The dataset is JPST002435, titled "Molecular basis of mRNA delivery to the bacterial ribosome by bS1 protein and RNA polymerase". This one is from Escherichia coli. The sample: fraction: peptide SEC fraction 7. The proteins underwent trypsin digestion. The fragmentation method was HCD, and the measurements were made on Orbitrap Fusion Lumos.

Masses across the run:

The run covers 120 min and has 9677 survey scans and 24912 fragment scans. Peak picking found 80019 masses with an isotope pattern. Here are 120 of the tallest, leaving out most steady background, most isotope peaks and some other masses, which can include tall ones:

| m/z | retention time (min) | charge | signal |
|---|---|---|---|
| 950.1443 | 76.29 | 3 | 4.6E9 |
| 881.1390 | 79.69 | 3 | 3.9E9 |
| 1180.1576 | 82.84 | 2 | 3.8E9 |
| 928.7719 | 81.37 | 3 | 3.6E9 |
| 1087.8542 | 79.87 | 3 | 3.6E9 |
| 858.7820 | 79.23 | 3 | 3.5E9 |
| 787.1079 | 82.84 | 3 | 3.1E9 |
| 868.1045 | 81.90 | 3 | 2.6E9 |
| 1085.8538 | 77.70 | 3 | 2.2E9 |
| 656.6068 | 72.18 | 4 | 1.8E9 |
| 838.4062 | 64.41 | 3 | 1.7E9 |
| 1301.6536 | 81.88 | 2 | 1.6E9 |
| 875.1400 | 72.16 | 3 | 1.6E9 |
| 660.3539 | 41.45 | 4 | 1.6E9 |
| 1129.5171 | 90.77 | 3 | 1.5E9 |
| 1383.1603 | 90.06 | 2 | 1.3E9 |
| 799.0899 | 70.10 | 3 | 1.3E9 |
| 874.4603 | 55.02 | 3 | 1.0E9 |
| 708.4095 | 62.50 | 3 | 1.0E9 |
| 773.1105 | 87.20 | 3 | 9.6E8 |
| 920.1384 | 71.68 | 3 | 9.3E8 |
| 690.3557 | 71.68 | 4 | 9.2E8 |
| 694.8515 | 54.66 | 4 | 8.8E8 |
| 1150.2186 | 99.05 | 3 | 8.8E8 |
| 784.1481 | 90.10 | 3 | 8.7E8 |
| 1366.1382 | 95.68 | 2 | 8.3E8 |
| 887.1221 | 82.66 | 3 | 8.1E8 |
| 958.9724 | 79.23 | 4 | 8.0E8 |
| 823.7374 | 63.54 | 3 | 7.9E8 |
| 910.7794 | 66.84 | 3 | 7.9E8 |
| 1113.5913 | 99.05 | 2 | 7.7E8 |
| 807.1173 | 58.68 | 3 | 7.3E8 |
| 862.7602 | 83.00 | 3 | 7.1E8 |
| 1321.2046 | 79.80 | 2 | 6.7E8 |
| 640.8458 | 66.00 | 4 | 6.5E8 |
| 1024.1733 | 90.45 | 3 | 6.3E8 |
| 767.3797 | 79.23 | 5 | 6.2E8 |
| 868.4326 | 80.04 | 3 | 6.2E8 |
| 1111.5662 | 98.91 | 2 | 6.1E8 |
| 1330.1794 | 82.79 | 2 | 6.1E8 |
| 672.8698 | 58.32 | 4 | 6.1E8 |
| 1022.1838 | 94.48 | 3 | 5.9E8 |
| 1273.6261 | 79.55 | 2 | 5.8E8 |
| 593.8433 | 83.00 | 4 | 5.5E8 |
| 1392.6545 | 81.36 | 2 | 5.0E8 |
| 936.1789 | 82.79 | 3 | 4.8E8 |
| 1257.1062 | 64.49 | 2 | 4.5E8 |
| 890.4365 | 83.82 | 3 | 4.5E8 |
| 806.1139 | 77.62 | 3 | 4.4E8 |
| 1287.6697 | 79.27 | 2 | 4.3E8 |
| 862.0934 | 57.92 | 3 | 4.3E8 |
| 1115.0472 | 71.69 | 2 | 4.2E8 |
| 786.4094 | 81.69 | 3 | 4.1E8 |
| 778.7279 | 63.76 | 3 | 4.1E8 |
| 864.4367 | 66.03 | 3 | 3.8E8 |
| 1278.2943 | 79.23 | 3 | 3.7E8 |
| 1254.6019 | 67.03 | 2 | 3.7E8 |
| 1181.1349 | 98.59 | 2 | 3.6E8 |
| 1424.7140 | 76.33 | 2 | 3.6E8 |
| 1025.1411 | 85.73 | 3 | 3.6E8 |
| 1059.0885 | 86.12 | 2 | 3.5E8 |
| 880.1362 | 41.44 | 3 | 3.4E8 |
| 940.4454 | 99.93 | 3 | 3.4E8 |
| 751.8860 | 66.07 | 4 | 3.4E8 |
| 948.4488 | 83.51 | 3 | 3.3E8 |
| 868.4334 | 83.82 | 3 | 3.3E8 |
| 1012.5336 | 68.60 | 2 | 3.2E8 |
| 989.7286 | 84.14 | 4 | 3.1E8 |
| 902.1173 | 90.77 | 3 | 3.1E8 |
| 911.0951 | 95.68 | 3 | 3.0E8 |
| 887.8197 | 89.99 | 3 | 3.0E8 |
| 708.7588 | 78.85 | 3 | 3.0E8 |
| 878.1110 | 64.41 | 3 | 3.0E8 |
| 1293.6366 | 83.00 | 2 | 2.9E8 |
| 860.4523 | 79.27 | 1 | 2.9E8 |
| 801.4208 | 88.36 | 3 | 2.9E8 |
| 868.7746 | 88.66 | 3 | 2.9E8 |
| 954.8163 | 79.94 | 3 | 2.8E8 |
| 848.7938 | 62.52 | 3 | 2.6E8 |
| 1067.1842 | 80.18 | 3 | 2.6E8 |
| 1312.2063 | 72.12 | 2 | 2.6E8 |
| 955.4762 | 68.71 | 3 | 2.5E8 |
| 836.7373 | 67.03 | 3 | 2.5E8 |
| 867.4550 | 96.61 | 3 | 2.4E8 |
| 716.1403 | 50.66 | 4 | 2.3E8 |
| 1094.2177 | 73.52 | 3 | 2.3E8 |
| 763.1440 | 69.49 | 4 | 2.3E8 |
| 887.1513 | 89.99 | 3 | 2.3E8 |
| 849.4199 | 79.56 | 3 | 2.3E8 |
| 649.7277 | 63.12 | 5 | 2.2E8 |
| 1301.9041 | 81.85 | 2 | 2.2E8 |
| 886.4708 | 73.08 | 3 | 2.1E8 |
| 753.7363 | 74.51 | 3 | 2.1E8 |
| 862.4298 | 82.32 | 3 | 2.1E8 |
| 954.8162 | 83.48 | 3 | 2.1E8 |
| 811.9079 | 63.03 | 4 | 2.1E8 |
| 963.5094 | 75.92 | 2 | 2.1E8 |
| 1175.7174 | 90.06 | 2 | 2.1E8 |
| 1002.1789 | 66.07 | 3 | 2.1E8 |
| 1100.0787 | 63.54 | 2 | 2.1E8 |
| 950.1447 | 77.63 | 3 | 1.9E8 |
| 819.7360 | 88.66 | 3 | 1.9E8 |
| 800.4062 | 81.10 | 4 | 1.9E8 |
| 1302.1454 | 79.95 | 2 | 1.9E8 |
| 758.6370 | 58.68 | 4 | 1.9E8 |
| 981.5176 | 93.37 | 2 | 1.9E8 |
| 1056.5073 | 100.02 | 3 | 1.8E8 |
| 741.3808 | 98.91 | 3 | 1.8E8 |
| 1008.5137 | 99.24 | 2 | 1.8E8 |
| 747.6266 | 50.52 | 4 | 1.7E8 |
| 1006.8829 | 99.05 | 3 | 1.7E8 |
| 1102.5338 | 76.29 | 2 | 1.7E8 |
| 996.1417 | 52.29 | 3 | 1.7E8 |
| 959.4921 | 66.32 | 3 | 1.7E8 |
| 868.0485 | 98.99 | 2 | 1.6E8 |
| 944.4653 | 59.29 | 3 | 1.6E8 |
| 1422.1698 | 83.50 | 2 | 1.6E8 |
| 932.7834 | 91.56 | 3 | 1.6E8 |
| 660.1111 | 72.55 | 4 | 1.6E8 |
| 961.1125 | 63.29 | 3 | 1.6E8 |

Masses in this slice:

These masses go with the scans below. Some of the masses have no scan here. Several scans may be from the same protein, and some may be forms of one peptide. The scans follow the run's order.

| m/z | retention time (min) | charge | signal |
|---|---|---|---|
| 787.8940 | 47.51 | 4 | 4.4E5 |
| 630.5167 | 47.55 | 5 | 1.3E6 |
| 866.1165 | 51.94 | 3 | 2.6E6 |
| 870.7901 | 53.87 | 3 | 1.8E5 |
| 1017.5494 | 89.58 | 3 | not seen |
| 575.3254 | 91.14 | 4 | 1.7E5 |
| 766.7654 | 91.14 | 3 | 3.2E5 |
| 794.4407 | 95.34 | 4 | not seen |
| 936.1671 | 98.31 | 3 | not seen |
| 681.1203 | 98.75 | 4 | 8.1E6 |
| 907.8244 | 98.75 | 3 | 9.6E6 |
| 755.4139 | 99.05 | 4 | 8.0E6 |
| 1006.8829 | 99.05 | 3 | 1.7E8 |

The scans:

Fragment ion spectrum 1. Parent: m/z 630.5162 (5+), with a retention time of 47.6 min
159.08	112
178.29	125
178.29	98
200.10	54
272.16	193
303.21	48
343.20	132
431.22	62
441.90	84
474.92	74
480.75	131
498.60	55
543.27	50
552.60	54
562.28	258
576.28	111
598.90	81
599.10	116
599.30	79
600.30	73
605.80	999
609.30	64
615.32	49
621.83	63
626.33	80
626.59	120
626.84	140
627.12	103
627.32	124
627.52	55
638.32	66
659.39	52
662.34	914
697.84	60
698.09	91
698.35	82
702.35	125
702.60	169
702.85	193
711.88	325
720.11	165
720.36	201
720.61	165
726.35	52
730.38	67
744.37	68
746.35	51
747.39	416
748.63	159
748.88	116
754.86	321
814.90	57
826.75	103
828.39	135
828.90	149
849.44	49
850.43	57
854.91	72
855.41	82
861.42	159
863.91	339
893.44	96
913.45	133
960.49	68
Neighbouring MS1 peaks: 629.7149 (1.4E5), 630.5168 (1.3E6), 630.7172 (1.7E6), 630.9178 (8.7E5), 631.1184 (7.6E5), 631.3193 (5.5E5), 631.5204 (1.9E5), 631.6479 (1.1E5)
Fragment matches: 303.21 = y2 +KR | 861.42 = y6 | 431.22 = y6++ | 960.49 = y7 +V | 480.75 = y7++ | 562.28 = y8++ +Y | 605.80 = y9++ +S | 662.34 = y10++ +L | 441.90 = y10+++ | 711.88 = y11++ +V | 474.92 = y11+++ | 747.39 = y12++ +A | 498.60 = y12+++ | 849.44 = y14++ +GF | 826.75 = y21+++ | 850.43 = y22+++ +A | 893.44 = y23+++ +E | 598.90 = y26^5 +LAQ | 159.08 = b2 +SA | 272.16 = b3 +L | 343.20 = b4 +A | 600.30 = b6 +QE | 726.35 = b14++ | 754.86 = b15++ +G | 828.39 = b16++ +F | 863.91 = b17++ +A | 913.45 = b18++ +V | 854.91 = b17-H2O++ | 855.41 = b17-NH3++ | 627.12 = p-NH3^5 | 200.10 = int. AQ | 599.10 = y26^5 isotope | 599.30 = y26^5 2nd isotope | 627.32 = p-NH3^5 isotope | 627.52 = p-NH3^5 2nd isotope | 828.90 = b16++ isotope
Top candidate: SALAQEATQQHGTQGFAVLSYVYEHEKR 99%
Source protein: Nickel-responsive regulator (nikR, P0A6Z8)

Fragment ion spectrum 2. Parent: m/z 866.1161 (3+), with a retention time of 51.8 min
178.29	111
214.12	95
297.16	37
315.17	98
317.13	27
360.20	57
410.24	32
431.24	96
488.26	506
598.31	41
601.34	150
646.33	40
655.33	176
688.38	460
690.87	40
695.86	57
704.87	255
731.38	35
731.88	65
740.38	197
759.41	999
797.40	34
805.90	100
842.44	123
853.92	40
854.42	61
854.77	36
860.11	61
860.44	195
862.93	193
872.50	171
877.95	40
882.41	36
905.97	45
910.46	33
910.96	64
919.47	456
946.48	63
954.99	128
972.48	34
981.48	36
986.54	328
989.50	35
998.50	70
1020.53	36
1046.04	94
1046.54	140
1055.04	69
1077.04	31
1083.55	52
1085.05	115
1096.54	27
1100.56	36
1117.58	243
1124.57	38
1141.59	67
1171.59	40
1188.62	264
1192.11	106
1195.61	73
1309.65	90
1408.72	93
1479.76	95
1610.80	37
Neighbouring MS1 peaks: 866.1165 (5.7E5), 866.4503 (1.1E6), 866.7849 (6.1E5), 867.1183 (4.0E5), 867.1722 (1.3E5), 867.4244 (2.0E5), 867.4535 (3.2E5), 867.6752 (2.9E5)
Fragment matches: 360.20 = y3 +NAR | 431.24 = y4 +A | 488.26 = y5 +G | 601.34 = y6 +L | 688.38 = y7 +S | 759.41 = y8 +A | 872.50 = y9 +I | 986.54 = y10 +N | 1117.58 = y11 +M | 1188.62 = y12 +A | 877.95 = y19++ | 1020.53 = y21++ +ER | 1085.05 = y22++ +E | 1141.59 = y23++ +I | 1192.11 = y24++ +T | 214.12 = b2 +VN | 315.17 = b3 +T | 842.44 = b7 | 1124.57 = b11 | 1195.61 = b12 +A | 598.31 = b12++ | 1309.65 = b13 +N | 655.33 = b13++ | 1408.72 = b14 +V | 704.87 = b14++ | 1479.76 = b15 +A | 740.38 = b15++ | 1610.80 = b16 +M | 805.90 = b16++ | 862.93 = b17++ +N | 919.47 = b18++ +I | 954.99 = b19++ +A | 998.50 = b20++ +S | 1055.04 = b21++ +L | 1083.55 = b22++ +G | 1100.56 = y11-NH3 | 1171.59 = y12-NH3 | 297.16 = b3-H2O | 410.24 = b4-H2O | 646.33 = b13-H2O++ | 695.86 = b14-H2O++ | 731.38 = b15-H2O++ | 731.88 = b15-NH3++ | 797.40 = b16-NH3++ | 853.92 = b17-H2O++ | 854.42 = b17-NH3++ | 910.46 = b18-H2O++ | 910.96 = b18-NH3++ | 946.48 = b19-NH3++ | 989.50 = b20-H2O++ | 1046.04 = b21-H2O++ | 1046.54 = b21-NH3++ | 860.11 = p-H2O+++ | 860.44 = p-NH3+++ | 317.13 = int. AMN
Top candidate: VNTIEERPGGAANVAMNIASLGANAR 99%
Source protein: Bifunctional protein HldE (hldE, Q7AAQ7)

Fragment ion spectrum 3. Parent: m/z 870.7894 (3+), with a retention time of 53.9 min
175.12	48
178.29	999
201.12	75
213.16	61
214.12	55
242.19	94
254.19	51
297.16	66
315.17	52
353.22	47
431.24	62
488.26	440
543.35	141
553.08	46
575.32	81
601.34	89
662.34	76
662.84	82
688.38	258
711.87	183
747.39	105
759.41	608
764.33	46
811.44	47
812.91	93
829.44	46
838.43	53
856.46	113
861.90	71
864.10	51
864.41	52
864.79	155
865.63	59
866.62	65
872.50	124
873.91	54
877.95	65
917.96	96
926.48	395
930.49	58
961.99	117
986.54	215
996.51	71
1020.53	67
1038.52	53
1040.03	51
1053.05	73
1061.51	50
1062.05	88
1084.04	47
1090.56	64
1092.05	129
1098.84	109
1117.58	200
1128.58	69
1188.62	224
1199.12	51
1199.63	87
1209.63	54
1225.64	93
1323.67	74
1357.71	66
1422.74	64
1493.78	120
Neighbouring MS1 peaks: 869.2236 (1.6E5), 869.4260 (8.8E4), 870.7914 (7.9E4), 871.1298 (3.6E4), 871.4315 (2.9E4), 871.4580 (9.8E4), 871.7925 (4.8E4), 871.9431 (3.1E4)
Against scan 2, this peptide measures about 14.02 Da heavier. Shared peaks include scan 2's y7, y8, y9, y10, y11, y12, y19++ and y21++. Moved by the same mass, divided by the ion's charge: scan 2's b7 to 856.46, b12 to 1209.63, b13 to 1323.67, b13++ to 662.34, b14 to 1422.74.
Fragment matches: 175.12 = y1 +R | 431.24 = y4 +ANA | 488.26 = y5 +G | 601.34 = y6 +L | 688.38 = y7 +S | 759.41 = y8 +A | 872.50 = y9 +I | 986.54 = y10 +N | 1117.58 = y11 +M | 1188.62 = y12 +A | 877.95 = y19++ | 1020.53 = y21++ +ER | 1092.05 = y22++ +E(me) | 1199.12 = y24++ +TI | 214.12 = b2 +VN | 315.17 = b3 +T | 856.46 = b7 | 1209.63 = b12 | 1323.67 = b13 +N | 662.34 = b13++ | 1422.74 = b14 +V | 711.87 = b14++ | 1493.78 = b15 +A | 747.39 = b15++ | 812.91 = b16++ +M | 926.48 = b18++ +NI | 961.99 = b19++ +A | 1062.05 = b21++ +SL | 1090.56 = b22++ +G | 297.16 = b3-H2O | 917.96 = b18-NH3++ | 996.51 = b20-H2O++ | 1053.05 = b21-H2O++ | 864.79 = p-H2O+++ | 201.12 = int. SL | 662.84 = b13++ isotope | 1199.63 = y24++ isotope
Top candidate: VNTIE(me)ERPGGAANVAMNIASLGANAR 70%; VNTIEE(me)RPGGAANVAMNIASLGANAR 10%; VNTIEER(me)PGGAANVAMNIASLGANAR 5%
Positional isomers that this scan does not fully resolve.
Source protein: Bifunctional protein HldE (hldE, Q7AAQ7)

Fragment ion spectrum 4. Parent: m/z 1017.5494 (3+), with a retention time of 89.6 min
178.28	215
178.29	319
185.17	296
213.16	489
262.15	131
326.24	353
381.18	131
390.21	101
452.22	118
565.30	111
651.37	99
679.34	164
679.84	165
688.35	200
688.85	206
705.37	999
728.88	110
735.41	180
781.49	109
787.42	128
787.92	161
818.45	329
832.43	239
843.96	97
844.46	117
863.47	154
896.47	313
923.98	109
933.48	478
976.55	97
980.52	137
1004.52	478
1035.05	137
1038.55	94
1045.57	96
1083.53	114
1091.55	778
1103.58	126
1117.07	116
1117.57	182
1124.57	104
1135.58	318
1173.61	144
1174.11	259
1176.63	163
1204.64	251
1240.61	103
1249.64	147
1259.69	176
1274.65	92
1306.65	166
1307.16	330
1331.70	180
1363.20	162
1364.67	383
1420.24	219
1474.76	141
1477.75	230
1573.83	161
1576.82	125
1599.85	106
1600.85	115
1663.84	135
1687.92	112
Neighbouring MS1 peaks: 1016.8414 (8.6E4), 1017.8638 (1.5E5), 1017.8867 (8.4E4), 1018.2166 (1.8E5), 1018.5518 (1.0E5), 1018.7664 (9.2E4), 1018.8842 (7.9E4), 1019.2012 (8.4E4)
Fragment matches: 381.18 = y3 +SM(ox)K | 452.22 = y4 +A | 565.30 = y5 +I | 735.41 = y7 +GI | 863.47 = y8 +Q | 976.55 = y9 +I | 1176.63 = y11 +EA | 1663.84 = y16 | 832.43 = y16++ | 896.47 = y17++ +K | 1135.58 = y21++ | 1306.65 = y24++ +DNL | 1363.20 = y25++ +L | 213.16 = b2 +VL | 326.24 = b3 +L | 781.49 = b7 | 1259.69 = b11 | 1599.85 = y16-CH4SO | 1103.58 = y21-CH4SO++ | 1274.65 = y24-CH4SO++ | 651.37 = b6-NH3 | 185.17 = a2 | 1307.16 = y24++ isotope | 1600.85 = y16-CH4SO isotope
Top candidate: VLLLDNLSDYIKPGM(ox)SVEAIQGIIASM(ox)K 90%
Source protein: Pole-localizer protein TmaR (tmaR, P0A8M8)
Probable second peptide in the scan: KFNQLATEIDNTVVLC(cam)ISADLPFAQSR (3+, m/z 1017.53): 262.15 = y2 | 390.21 = y3 | 705.37 = y6 | 818.45 = y7 | 933.48 = y8 | 1004.52 = y9 | 1045.57 = b9 | 1091.55 = y10 | 1204.64 = y11 | 1364.67 = y12 | 1474.76 = b13 | 1477.75 = y13 | 1573.83 = b14 | 1576.82 = y14

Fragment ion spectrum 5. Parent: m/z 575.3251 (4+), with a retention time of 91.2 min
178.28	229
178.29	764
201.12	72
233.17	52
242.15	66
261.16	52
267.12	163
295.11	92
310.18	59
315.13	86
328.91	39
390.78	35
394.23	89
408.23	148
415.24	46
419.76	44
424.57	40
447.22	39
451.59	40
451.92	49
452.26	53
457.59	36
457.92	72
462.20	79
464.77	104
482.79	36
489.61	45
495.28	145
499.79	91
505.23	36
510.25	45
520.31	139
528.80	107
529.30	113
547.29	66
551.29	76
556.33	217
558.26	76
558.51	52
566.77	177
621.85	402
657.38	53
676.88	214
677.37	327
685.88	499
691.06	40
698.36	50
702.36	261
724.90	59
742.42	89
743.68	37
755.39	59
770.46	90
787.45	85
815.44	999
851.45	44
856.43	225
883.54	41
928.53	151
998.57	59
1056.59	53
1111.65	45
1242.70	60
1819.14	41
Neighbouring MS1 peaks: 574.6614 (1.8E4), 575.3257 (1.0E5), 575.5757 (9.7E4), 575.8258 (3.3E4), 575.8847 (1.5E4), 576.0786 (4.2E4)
Fragment matches: 310.18 = y2 +YK | 520.31 = y4 +PI | 657.38 = y5 +H | 770.46 = y6 +L | 883.54 = y7 +L | 998.57 = y8 +D | 499.79 = y8++ | 1111.65 = y9 +L | 556.33 = y9++ | 1242.70 = y10 +M | 621.85 = y10++ | 685.88 = y11++ +Q | 457.59 = y11+++ | 742.42 = y12++ +I | 495.28 = y12+++ | 702.36 = b6 | 815.44 = b7 +L | 408.23 = b7++ | 928.53 = b8 +I | 464.77 = b8++ | 1056.59 = b9 +Q | 528.80 = b9++ | 676.88 = y11-H2O++ | 677.37 = y11-NH3++ | 201.12 = a2 | 787.45 = a7 | 242.15 = int. IQ | 529.30 = b9++ isotope
Top candidate: DLRPYGLIQMLDLLHPIYK 99%
Source protein: S-adenosylmethionine synthase (metK, P0A819)

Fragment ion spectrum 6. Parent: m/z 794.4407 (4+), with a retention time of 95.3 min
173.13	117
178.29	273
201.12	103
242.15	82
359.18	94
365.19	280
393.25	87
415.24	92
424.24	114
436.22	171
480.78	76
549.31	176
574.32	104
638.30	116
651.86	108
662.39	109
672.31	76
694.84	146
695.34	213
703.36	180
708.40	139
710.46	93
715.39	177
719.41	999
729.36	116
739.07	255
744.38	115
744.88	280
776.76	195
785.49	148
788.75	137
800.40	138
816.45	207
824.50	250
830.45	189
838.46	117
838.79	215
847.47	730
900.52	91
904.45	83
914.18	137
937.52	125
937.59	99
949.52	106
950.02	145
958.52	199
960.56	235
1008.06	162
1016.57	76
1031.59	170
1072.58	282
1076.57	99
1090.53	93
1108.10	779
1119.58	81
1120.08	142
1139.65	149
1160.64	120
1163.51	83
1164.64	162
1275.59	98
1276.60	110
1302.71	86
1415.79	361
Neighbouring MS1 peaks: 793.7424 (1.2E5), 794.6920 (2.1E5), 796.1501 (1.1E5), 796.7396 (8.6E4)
Fragment matches: 365.19 = y3 +SMK | 436.22 = y4 +A | 549.31 = y5 +I | 662.39 = y6 +I | 719.41 = y7 +G | 847.47 = y8 +Q | 424.24 = y8++ | 960.56 = y9 +I | 480.78 = y9++ | 1031.59 = y10 +A | 1160.64 = y11 +E | 1119.58 = y21++ | 710.46 = b6 | 824.50 = b7 +N | 937.59 = b8 +L | 1139.65 = b10 +SD | 1302.71 = b11 +Y | 651.86 = b11++ | 1415.79 = b12 +I | 708.40 = b12++ | 958.52 = b17++ | 1008.06 = b18++ +V | 1072.58 = b19++ +E | 715.39 = b19+++ | 1108.10 = b20++ +A | 739.07 = b20+++ | 1164.64 = b21++ +I | 776.76 = b21+++ | 838.46 = b23+++ +QG | 937.52 = b26+++ +IIA | 830.45 = y8-NH3 | 415.24 = y8-H2O++ | 949.52 = b17-H2O++ | 950.02 = b17-NH3++ | 173.13 = int. LS-CO | 201.12 = int. LS | 242.15 = int. IQ | 838.79 = b23+++ isotope | 1120.08 = y21++ isotope
Top candidate: RVLLLDNLSDYIKPGMSVEAIQGIIASMK 99%
Source protein: Pole-localizer protein TmaR (tmaR, P0A8M8)

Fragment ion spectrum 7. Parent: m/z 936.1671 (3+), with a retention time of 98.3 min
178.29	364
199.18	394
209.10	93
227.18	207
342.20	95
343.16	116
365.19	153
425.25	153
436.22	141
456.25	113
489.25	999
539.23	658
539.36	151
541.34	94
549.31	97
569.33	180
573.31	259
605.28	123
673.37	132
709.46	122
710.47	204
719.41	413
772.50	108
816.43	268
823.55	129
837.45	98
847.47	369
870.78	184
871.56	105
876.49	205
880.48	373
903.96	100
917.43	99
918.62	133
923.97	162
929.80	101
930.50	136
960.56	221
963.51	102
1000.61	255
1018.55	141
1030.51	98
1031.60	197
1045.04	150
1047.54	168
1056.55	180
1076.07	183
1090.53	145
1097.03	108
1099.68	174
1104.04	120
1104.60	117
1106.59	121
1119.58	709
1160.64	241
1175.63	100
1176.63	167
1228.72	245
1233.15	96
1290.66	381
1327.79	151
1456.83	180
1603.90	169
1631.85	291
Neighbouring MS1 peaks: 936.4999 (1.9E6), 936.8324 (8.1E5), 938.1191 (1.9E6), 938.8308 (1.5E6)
Against scan 6, the neutral mass is about 368.25 Da lighter. Shared peaks include that scan's y4, y5, y7, y8, y9, y10, y11 and y21++. Moved by the same mass, divided by the ion's charge: that scan's b6 to 342.20 (b3 here), b7 to 456.25 (b4 here), b8 to 569.33 (b5 here), b12 to 1047.54 (b9 here), b20++ to 923.97 (b17++ here).
Fragment matches: 365.19 = y3 +SMK | 436.22 = y4 +A | 549.31 = y5 +I | 719.41 = y7 +GI | 847.47 = y8 +Q | 960.56 = y9 +I | 1031.60 = y10 +A | 1160.64 = y11 +E | 1631.85 = y16 | 816.43 = y16++ | 880.48 = y17++ +K | 1018.55 = y19++ +YI | 1076.07 = y20++ +D | 1119.58 = y21++ +S | 1233.15 = y23++ +NL | 1290.66 = y24++ +D | 227.18 = b2 +LL | 342.20 = b3 +D | 456.25 = b4 +N | 569.33 = b5 +L | 1047.54 = b9 | 1175.63 = b10 +K | 923.97 = b17++ | 917.43 = b8-NH3 | 1030.51 = b9-NH3 | 199.18 = a2 | 541.34 = a5 | 930.50 = p-NH3+++ | 343.16 = int. LDN
Top candidate: LLDNLSDYIKPGMSVEAIQGIIASMK 99%
Source protein: Pole-localizer protein TmaR (tmaR, P0A8M8)

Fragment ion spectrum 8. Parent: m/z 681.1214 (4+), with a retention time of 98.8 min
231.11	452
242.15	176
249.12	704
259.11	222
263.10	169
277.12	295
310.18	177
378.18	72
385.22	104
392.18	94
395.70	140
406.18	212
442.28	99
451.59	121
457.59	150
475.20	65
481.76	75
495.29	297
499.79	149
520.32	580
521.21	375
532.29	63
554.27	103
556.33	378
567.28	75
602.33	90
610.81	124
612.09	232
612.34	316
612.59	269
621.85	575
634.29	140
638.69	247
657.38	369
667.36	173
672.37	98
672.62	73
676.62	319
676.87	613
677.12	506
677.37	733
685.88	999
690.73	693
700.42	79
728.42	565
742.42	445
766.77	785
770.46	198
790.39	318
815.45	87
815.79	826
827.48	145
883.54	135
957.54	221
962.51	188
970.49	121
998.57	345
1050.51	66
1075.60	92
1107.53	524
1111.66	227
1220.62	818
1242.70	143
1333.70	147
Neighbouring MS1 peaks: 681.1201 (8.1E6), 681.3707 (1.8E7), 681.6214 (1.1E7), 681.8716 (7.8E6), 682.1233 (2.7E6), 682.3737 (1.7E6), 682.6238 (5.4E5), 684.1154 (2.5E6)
Relative to scan 5, the neutral mass is about 423.19 Da heavier. Recurring here: that scan's y9, y9++, y10, y10++, y11++, y11+++, y12++ and y12+++.
Fragment matches: 310.18 = y2 +YK | 520.32 = y4 +PI | 657.38 = y5 +H | 770.46 = y6 +L | 883.54 = y7 +L | 442.28 = y7++ | 998.57 = y8 +D | 499.79 = y8++ | 1111.66 = y9 +L | 556.33 = y9++ | 1242.70 = y10 +M | 621.85 = y10++ | 685.88 = y11++ +Q | 457.59 = y11+++ | 742.42 = y12++ +I | 495.29 = y12+++ | 827.48 = y14++ +GL | 957.54 = y16++ +PY | 638.69 = y16+++ | 690.73 = y17+++ +R | 728.42 = y18+++ +L | 766.77 = y19+++ +D | 815.79 = y20+++ +F | 612.09 = y20++++ | 277.12 = b2 +EF | 677.37 = y11-NH3++ | 259.11 = b2-H2O | 406.18 = b3-H2O | 521.21 = b4-H2O | 634.29 = b5-H2O | 790.39 = b6-H2O | 395.70 = b6-H2O++ | 1050.51 = b8-H2O | 1107.53 = b9-H2O | 554.27 = b9-H2O++ | 1220.62 = b10-H2O | 610.81 = b10-H2O++ | 1333.70 = b11-H2O | 667.36 = b11-H2O++ | 249.12 = a2 | 676.62 = p-H2O++++ | 242.15 = int. IQ | 263.10 = int. FD | 385.22 = int. DLR | 532.29 = int. FDLR | 612.34 = y20++++ isotope | 612.59 = y20++++ 2nd isotope | 676.87 = p-H2O++++ isotope | 677.12 = p-H2O++++ 2nd isotope
Top candidate: EFFDLRPYGLIQMLDLLHPIYK 99%
Source protein: S-adenosylmethionine synthase (metK, P0A819)

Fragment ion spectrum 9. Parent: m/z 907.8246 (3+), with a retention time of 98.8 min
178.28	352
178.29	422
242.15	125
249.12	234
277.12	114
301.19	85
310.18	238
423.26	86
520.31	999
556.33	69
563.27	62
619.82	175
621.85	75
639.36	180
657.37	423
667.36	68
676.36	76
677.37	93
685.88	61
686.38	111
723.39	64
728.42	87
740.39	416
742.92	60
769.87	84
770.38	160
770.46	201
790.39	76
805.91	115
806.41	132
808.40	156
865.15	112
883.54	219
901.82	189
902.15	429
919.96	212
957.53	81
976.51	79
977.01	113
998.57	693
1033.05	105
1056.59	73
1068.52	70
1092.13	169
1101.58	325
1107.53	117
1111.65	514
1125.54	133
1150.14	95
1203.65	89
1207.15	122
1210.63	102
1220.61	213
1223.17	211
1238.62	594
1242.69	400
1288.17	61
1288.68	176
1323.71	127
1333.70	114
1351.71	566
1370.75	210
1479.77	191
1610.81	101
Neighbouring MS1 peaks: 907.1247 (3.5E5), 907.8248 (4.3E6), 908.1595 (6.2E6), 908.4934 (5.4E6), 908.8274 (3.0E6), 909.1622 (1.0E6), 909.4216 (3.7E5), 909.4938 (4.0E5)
The same neutral mass as scan 8, in a different charge state and at about the same time. Recurring here: that scan's y7, y8, y9, y9++, y10, y10++, y11++ and y16++.
Fragment matches: 310.18 = y2 +YK | 423.26 = y3 +I | 520.31 = y4 +P | 657.37 = y5 +H | 770.46 = y6 +L | 883.54 = y7 +L | 998.57 = y8 +D | 1111.65 = y9 +L | 556.33 = y9++ | 1242.69 = y10 +M | 621.85 = y10++ | 1370.75 = y11 +Q | 685.88 = y11++ | 957.53 = y16++ | 1092.13 = y18++ +LR | 1223.17 = y20++ +FD | 277.12 = b2 +EF | 808.40 = b6 | 1068.52 = b8 +PY | 1125.54 = b9 +G | 563.27 = b9++ | 1238.62 = b10 +L | 619.82 = b10++ | 1351.71 = b11 +I | 676.36 = b11++ | 1479.77 = b12 +Q | 740.39 = b12++ | 1610.81 = b13 +M | 805.91 = b13++ | 919.96 = b15++ +LD | 976.51 = b16++ +L | 1033.05 = b17++ +L | 1101.58 = b18++ +H | 1288.17 = b21++ +PIY | 677.37 = y11-NH3++ | 790.39 = b6-H2O | 1107.53 = b9-H2O | 1220.61 = b10-H2O | 1333.70 = b11-H2O | 667.36 = b11-H2O++ | 249.12 = a2 | 1210.63 = a10 | 1323.71 = a11 | 901.82 = p-H2O+++ | 902.15 = p-NH3+++ | 242.15 = int. IQ | 806.41 = b13++ isotope | 977.01 = b16++ isotope | 1288.68 = b21++ isotope
Top candidate: EFFDLRPYGLIQMLDLLHPIYK 99%
Source protein: S-adenosylmethionine synthase (metK, P0A819)

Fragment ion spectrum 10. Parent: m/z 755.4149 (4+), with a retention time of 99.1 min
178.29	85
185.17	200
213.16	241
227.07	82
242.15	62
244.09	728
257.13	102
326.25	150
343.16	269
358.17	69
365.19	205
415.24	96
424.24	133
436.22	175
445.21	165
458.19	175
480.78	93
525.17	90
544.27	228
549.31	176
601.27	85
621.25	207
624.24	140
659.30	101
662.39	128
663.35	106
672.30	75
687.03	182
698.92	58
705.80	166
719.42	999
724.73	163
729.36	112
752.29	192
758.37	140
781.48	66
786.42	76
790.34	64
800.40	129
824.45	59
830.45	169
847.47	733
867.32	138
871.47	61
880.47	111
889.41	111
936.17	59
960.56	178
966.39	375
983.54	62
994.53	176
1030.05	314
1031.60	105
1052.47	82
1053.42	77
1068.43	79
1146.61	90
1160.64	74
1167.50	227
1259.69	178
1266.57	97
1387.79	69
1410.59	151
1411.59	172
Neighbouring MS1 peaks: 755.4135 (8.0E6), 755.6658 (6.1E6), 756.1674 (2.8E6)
Against scan 4, the neutral mass is about 32.00 Da lighter. Recurring here: scan 4's b2, b3, b7 and b11.
Fragment matches: 365.19 = y3 +SMK | 436.22 = y4 +A | 549.31 = y5 +I | 662.39 = y6 +I | 719.42 = y7 +G | 847.47 = y8 +Q | 424.24 = y8++ | 960.56 = y9 +I | 480.78 = y9++ | 1031.60 = y10 +A | 1160.64 = y11 +E | 936.17 = y26+++ | 213.16 = b2 +VL | 326.25 = b3 +L | 781.48 = b7 | 983.54 = b9 +SD | 1146.61 = b10 +Y | 1259.69 = b11 +I | 1387.79 = b12 +K | 880.47 = b16++ | 994.53 = b18++ +VE | 1030.05 = b19++ +A | 830.45 = y8-NH3 | 415.24 = y8-H2O++ | 871.47 = b16-H2O++ | 185.17 = a2 | 242.15 = int. IQ | 343.16 = int. LDN | 601.27 = int. PGMSVE
Top candidate: VLLLDNLSDYIKPGMSVEAIQGIIASMK 99%
Source protein: Pole-localizer protein TmaR (tmaR, P0A8M8)

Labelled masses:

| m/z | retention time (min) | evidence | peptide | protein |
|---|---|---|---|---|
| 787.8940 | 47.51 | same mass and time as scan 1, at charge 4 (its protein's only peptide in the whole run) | SALAQEATQQHGTQGFAVLSYVYEHEKR | nikR (rests on one peptide) |
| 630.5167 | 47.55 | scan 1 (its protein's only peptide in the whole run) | SALAQEATQQHGTQGFAVLSYVYEHEKR | nikR (rests on one peptide) |
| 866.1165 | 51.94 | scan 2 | VNTIEERPGGAANVAMNIASLGANAR | hldE |
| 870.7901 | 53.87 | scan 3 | VNTIE(me)ERPGGAANVAMNIASLGANAR (site uncertain) | hldE |
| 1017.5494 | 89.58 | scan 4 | VLLLDNLSDYIKPGM(ox)SVEAIQGIIASM(ox)K | tmaR |
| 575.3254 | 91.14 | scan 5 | DLRPYGLIQMLDLLHPIYK | metK |
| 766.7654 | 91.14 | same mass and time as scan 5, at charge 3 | DLRPYGLIQMLDLLHPIYK | metK |
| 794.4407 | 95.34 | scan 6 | RVLLLDNLSDYIKPGMSVEAIQGIIASMK | tmaR |
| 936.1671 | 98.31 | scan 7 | LLDNLSDYIKPGMSVEAIQGIIASMK | tmaR |
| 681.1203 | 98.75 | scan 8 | EFFDLRPYGLIQMLDLLHPIYK | metK |
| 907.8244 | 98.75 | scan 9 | EFFDLRPYGLIQMLDLLHPIYK | metK |
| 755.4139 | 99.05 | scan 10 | VLLLDNLSDYIKPGMSVEAIQGIIASMK | tmaR |
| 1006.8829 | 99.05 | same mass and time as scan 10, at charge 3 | VLLLDNLSDYIKPGMSVEAIQGIIASMK | tmaR |

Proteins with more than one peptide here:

- Scans 4, 6, 7 and 10: 3 peptides of Pole-localizer protein TmaR (tmaR, P0A8M8). These scans cover residues 41-69 of its 109 residues.
- Scans 5, 8 and 9: 2 peptides of S-adenosylmethionine synthase (metK, P0A819). These scans cover residues 332-353 of its 384 residues.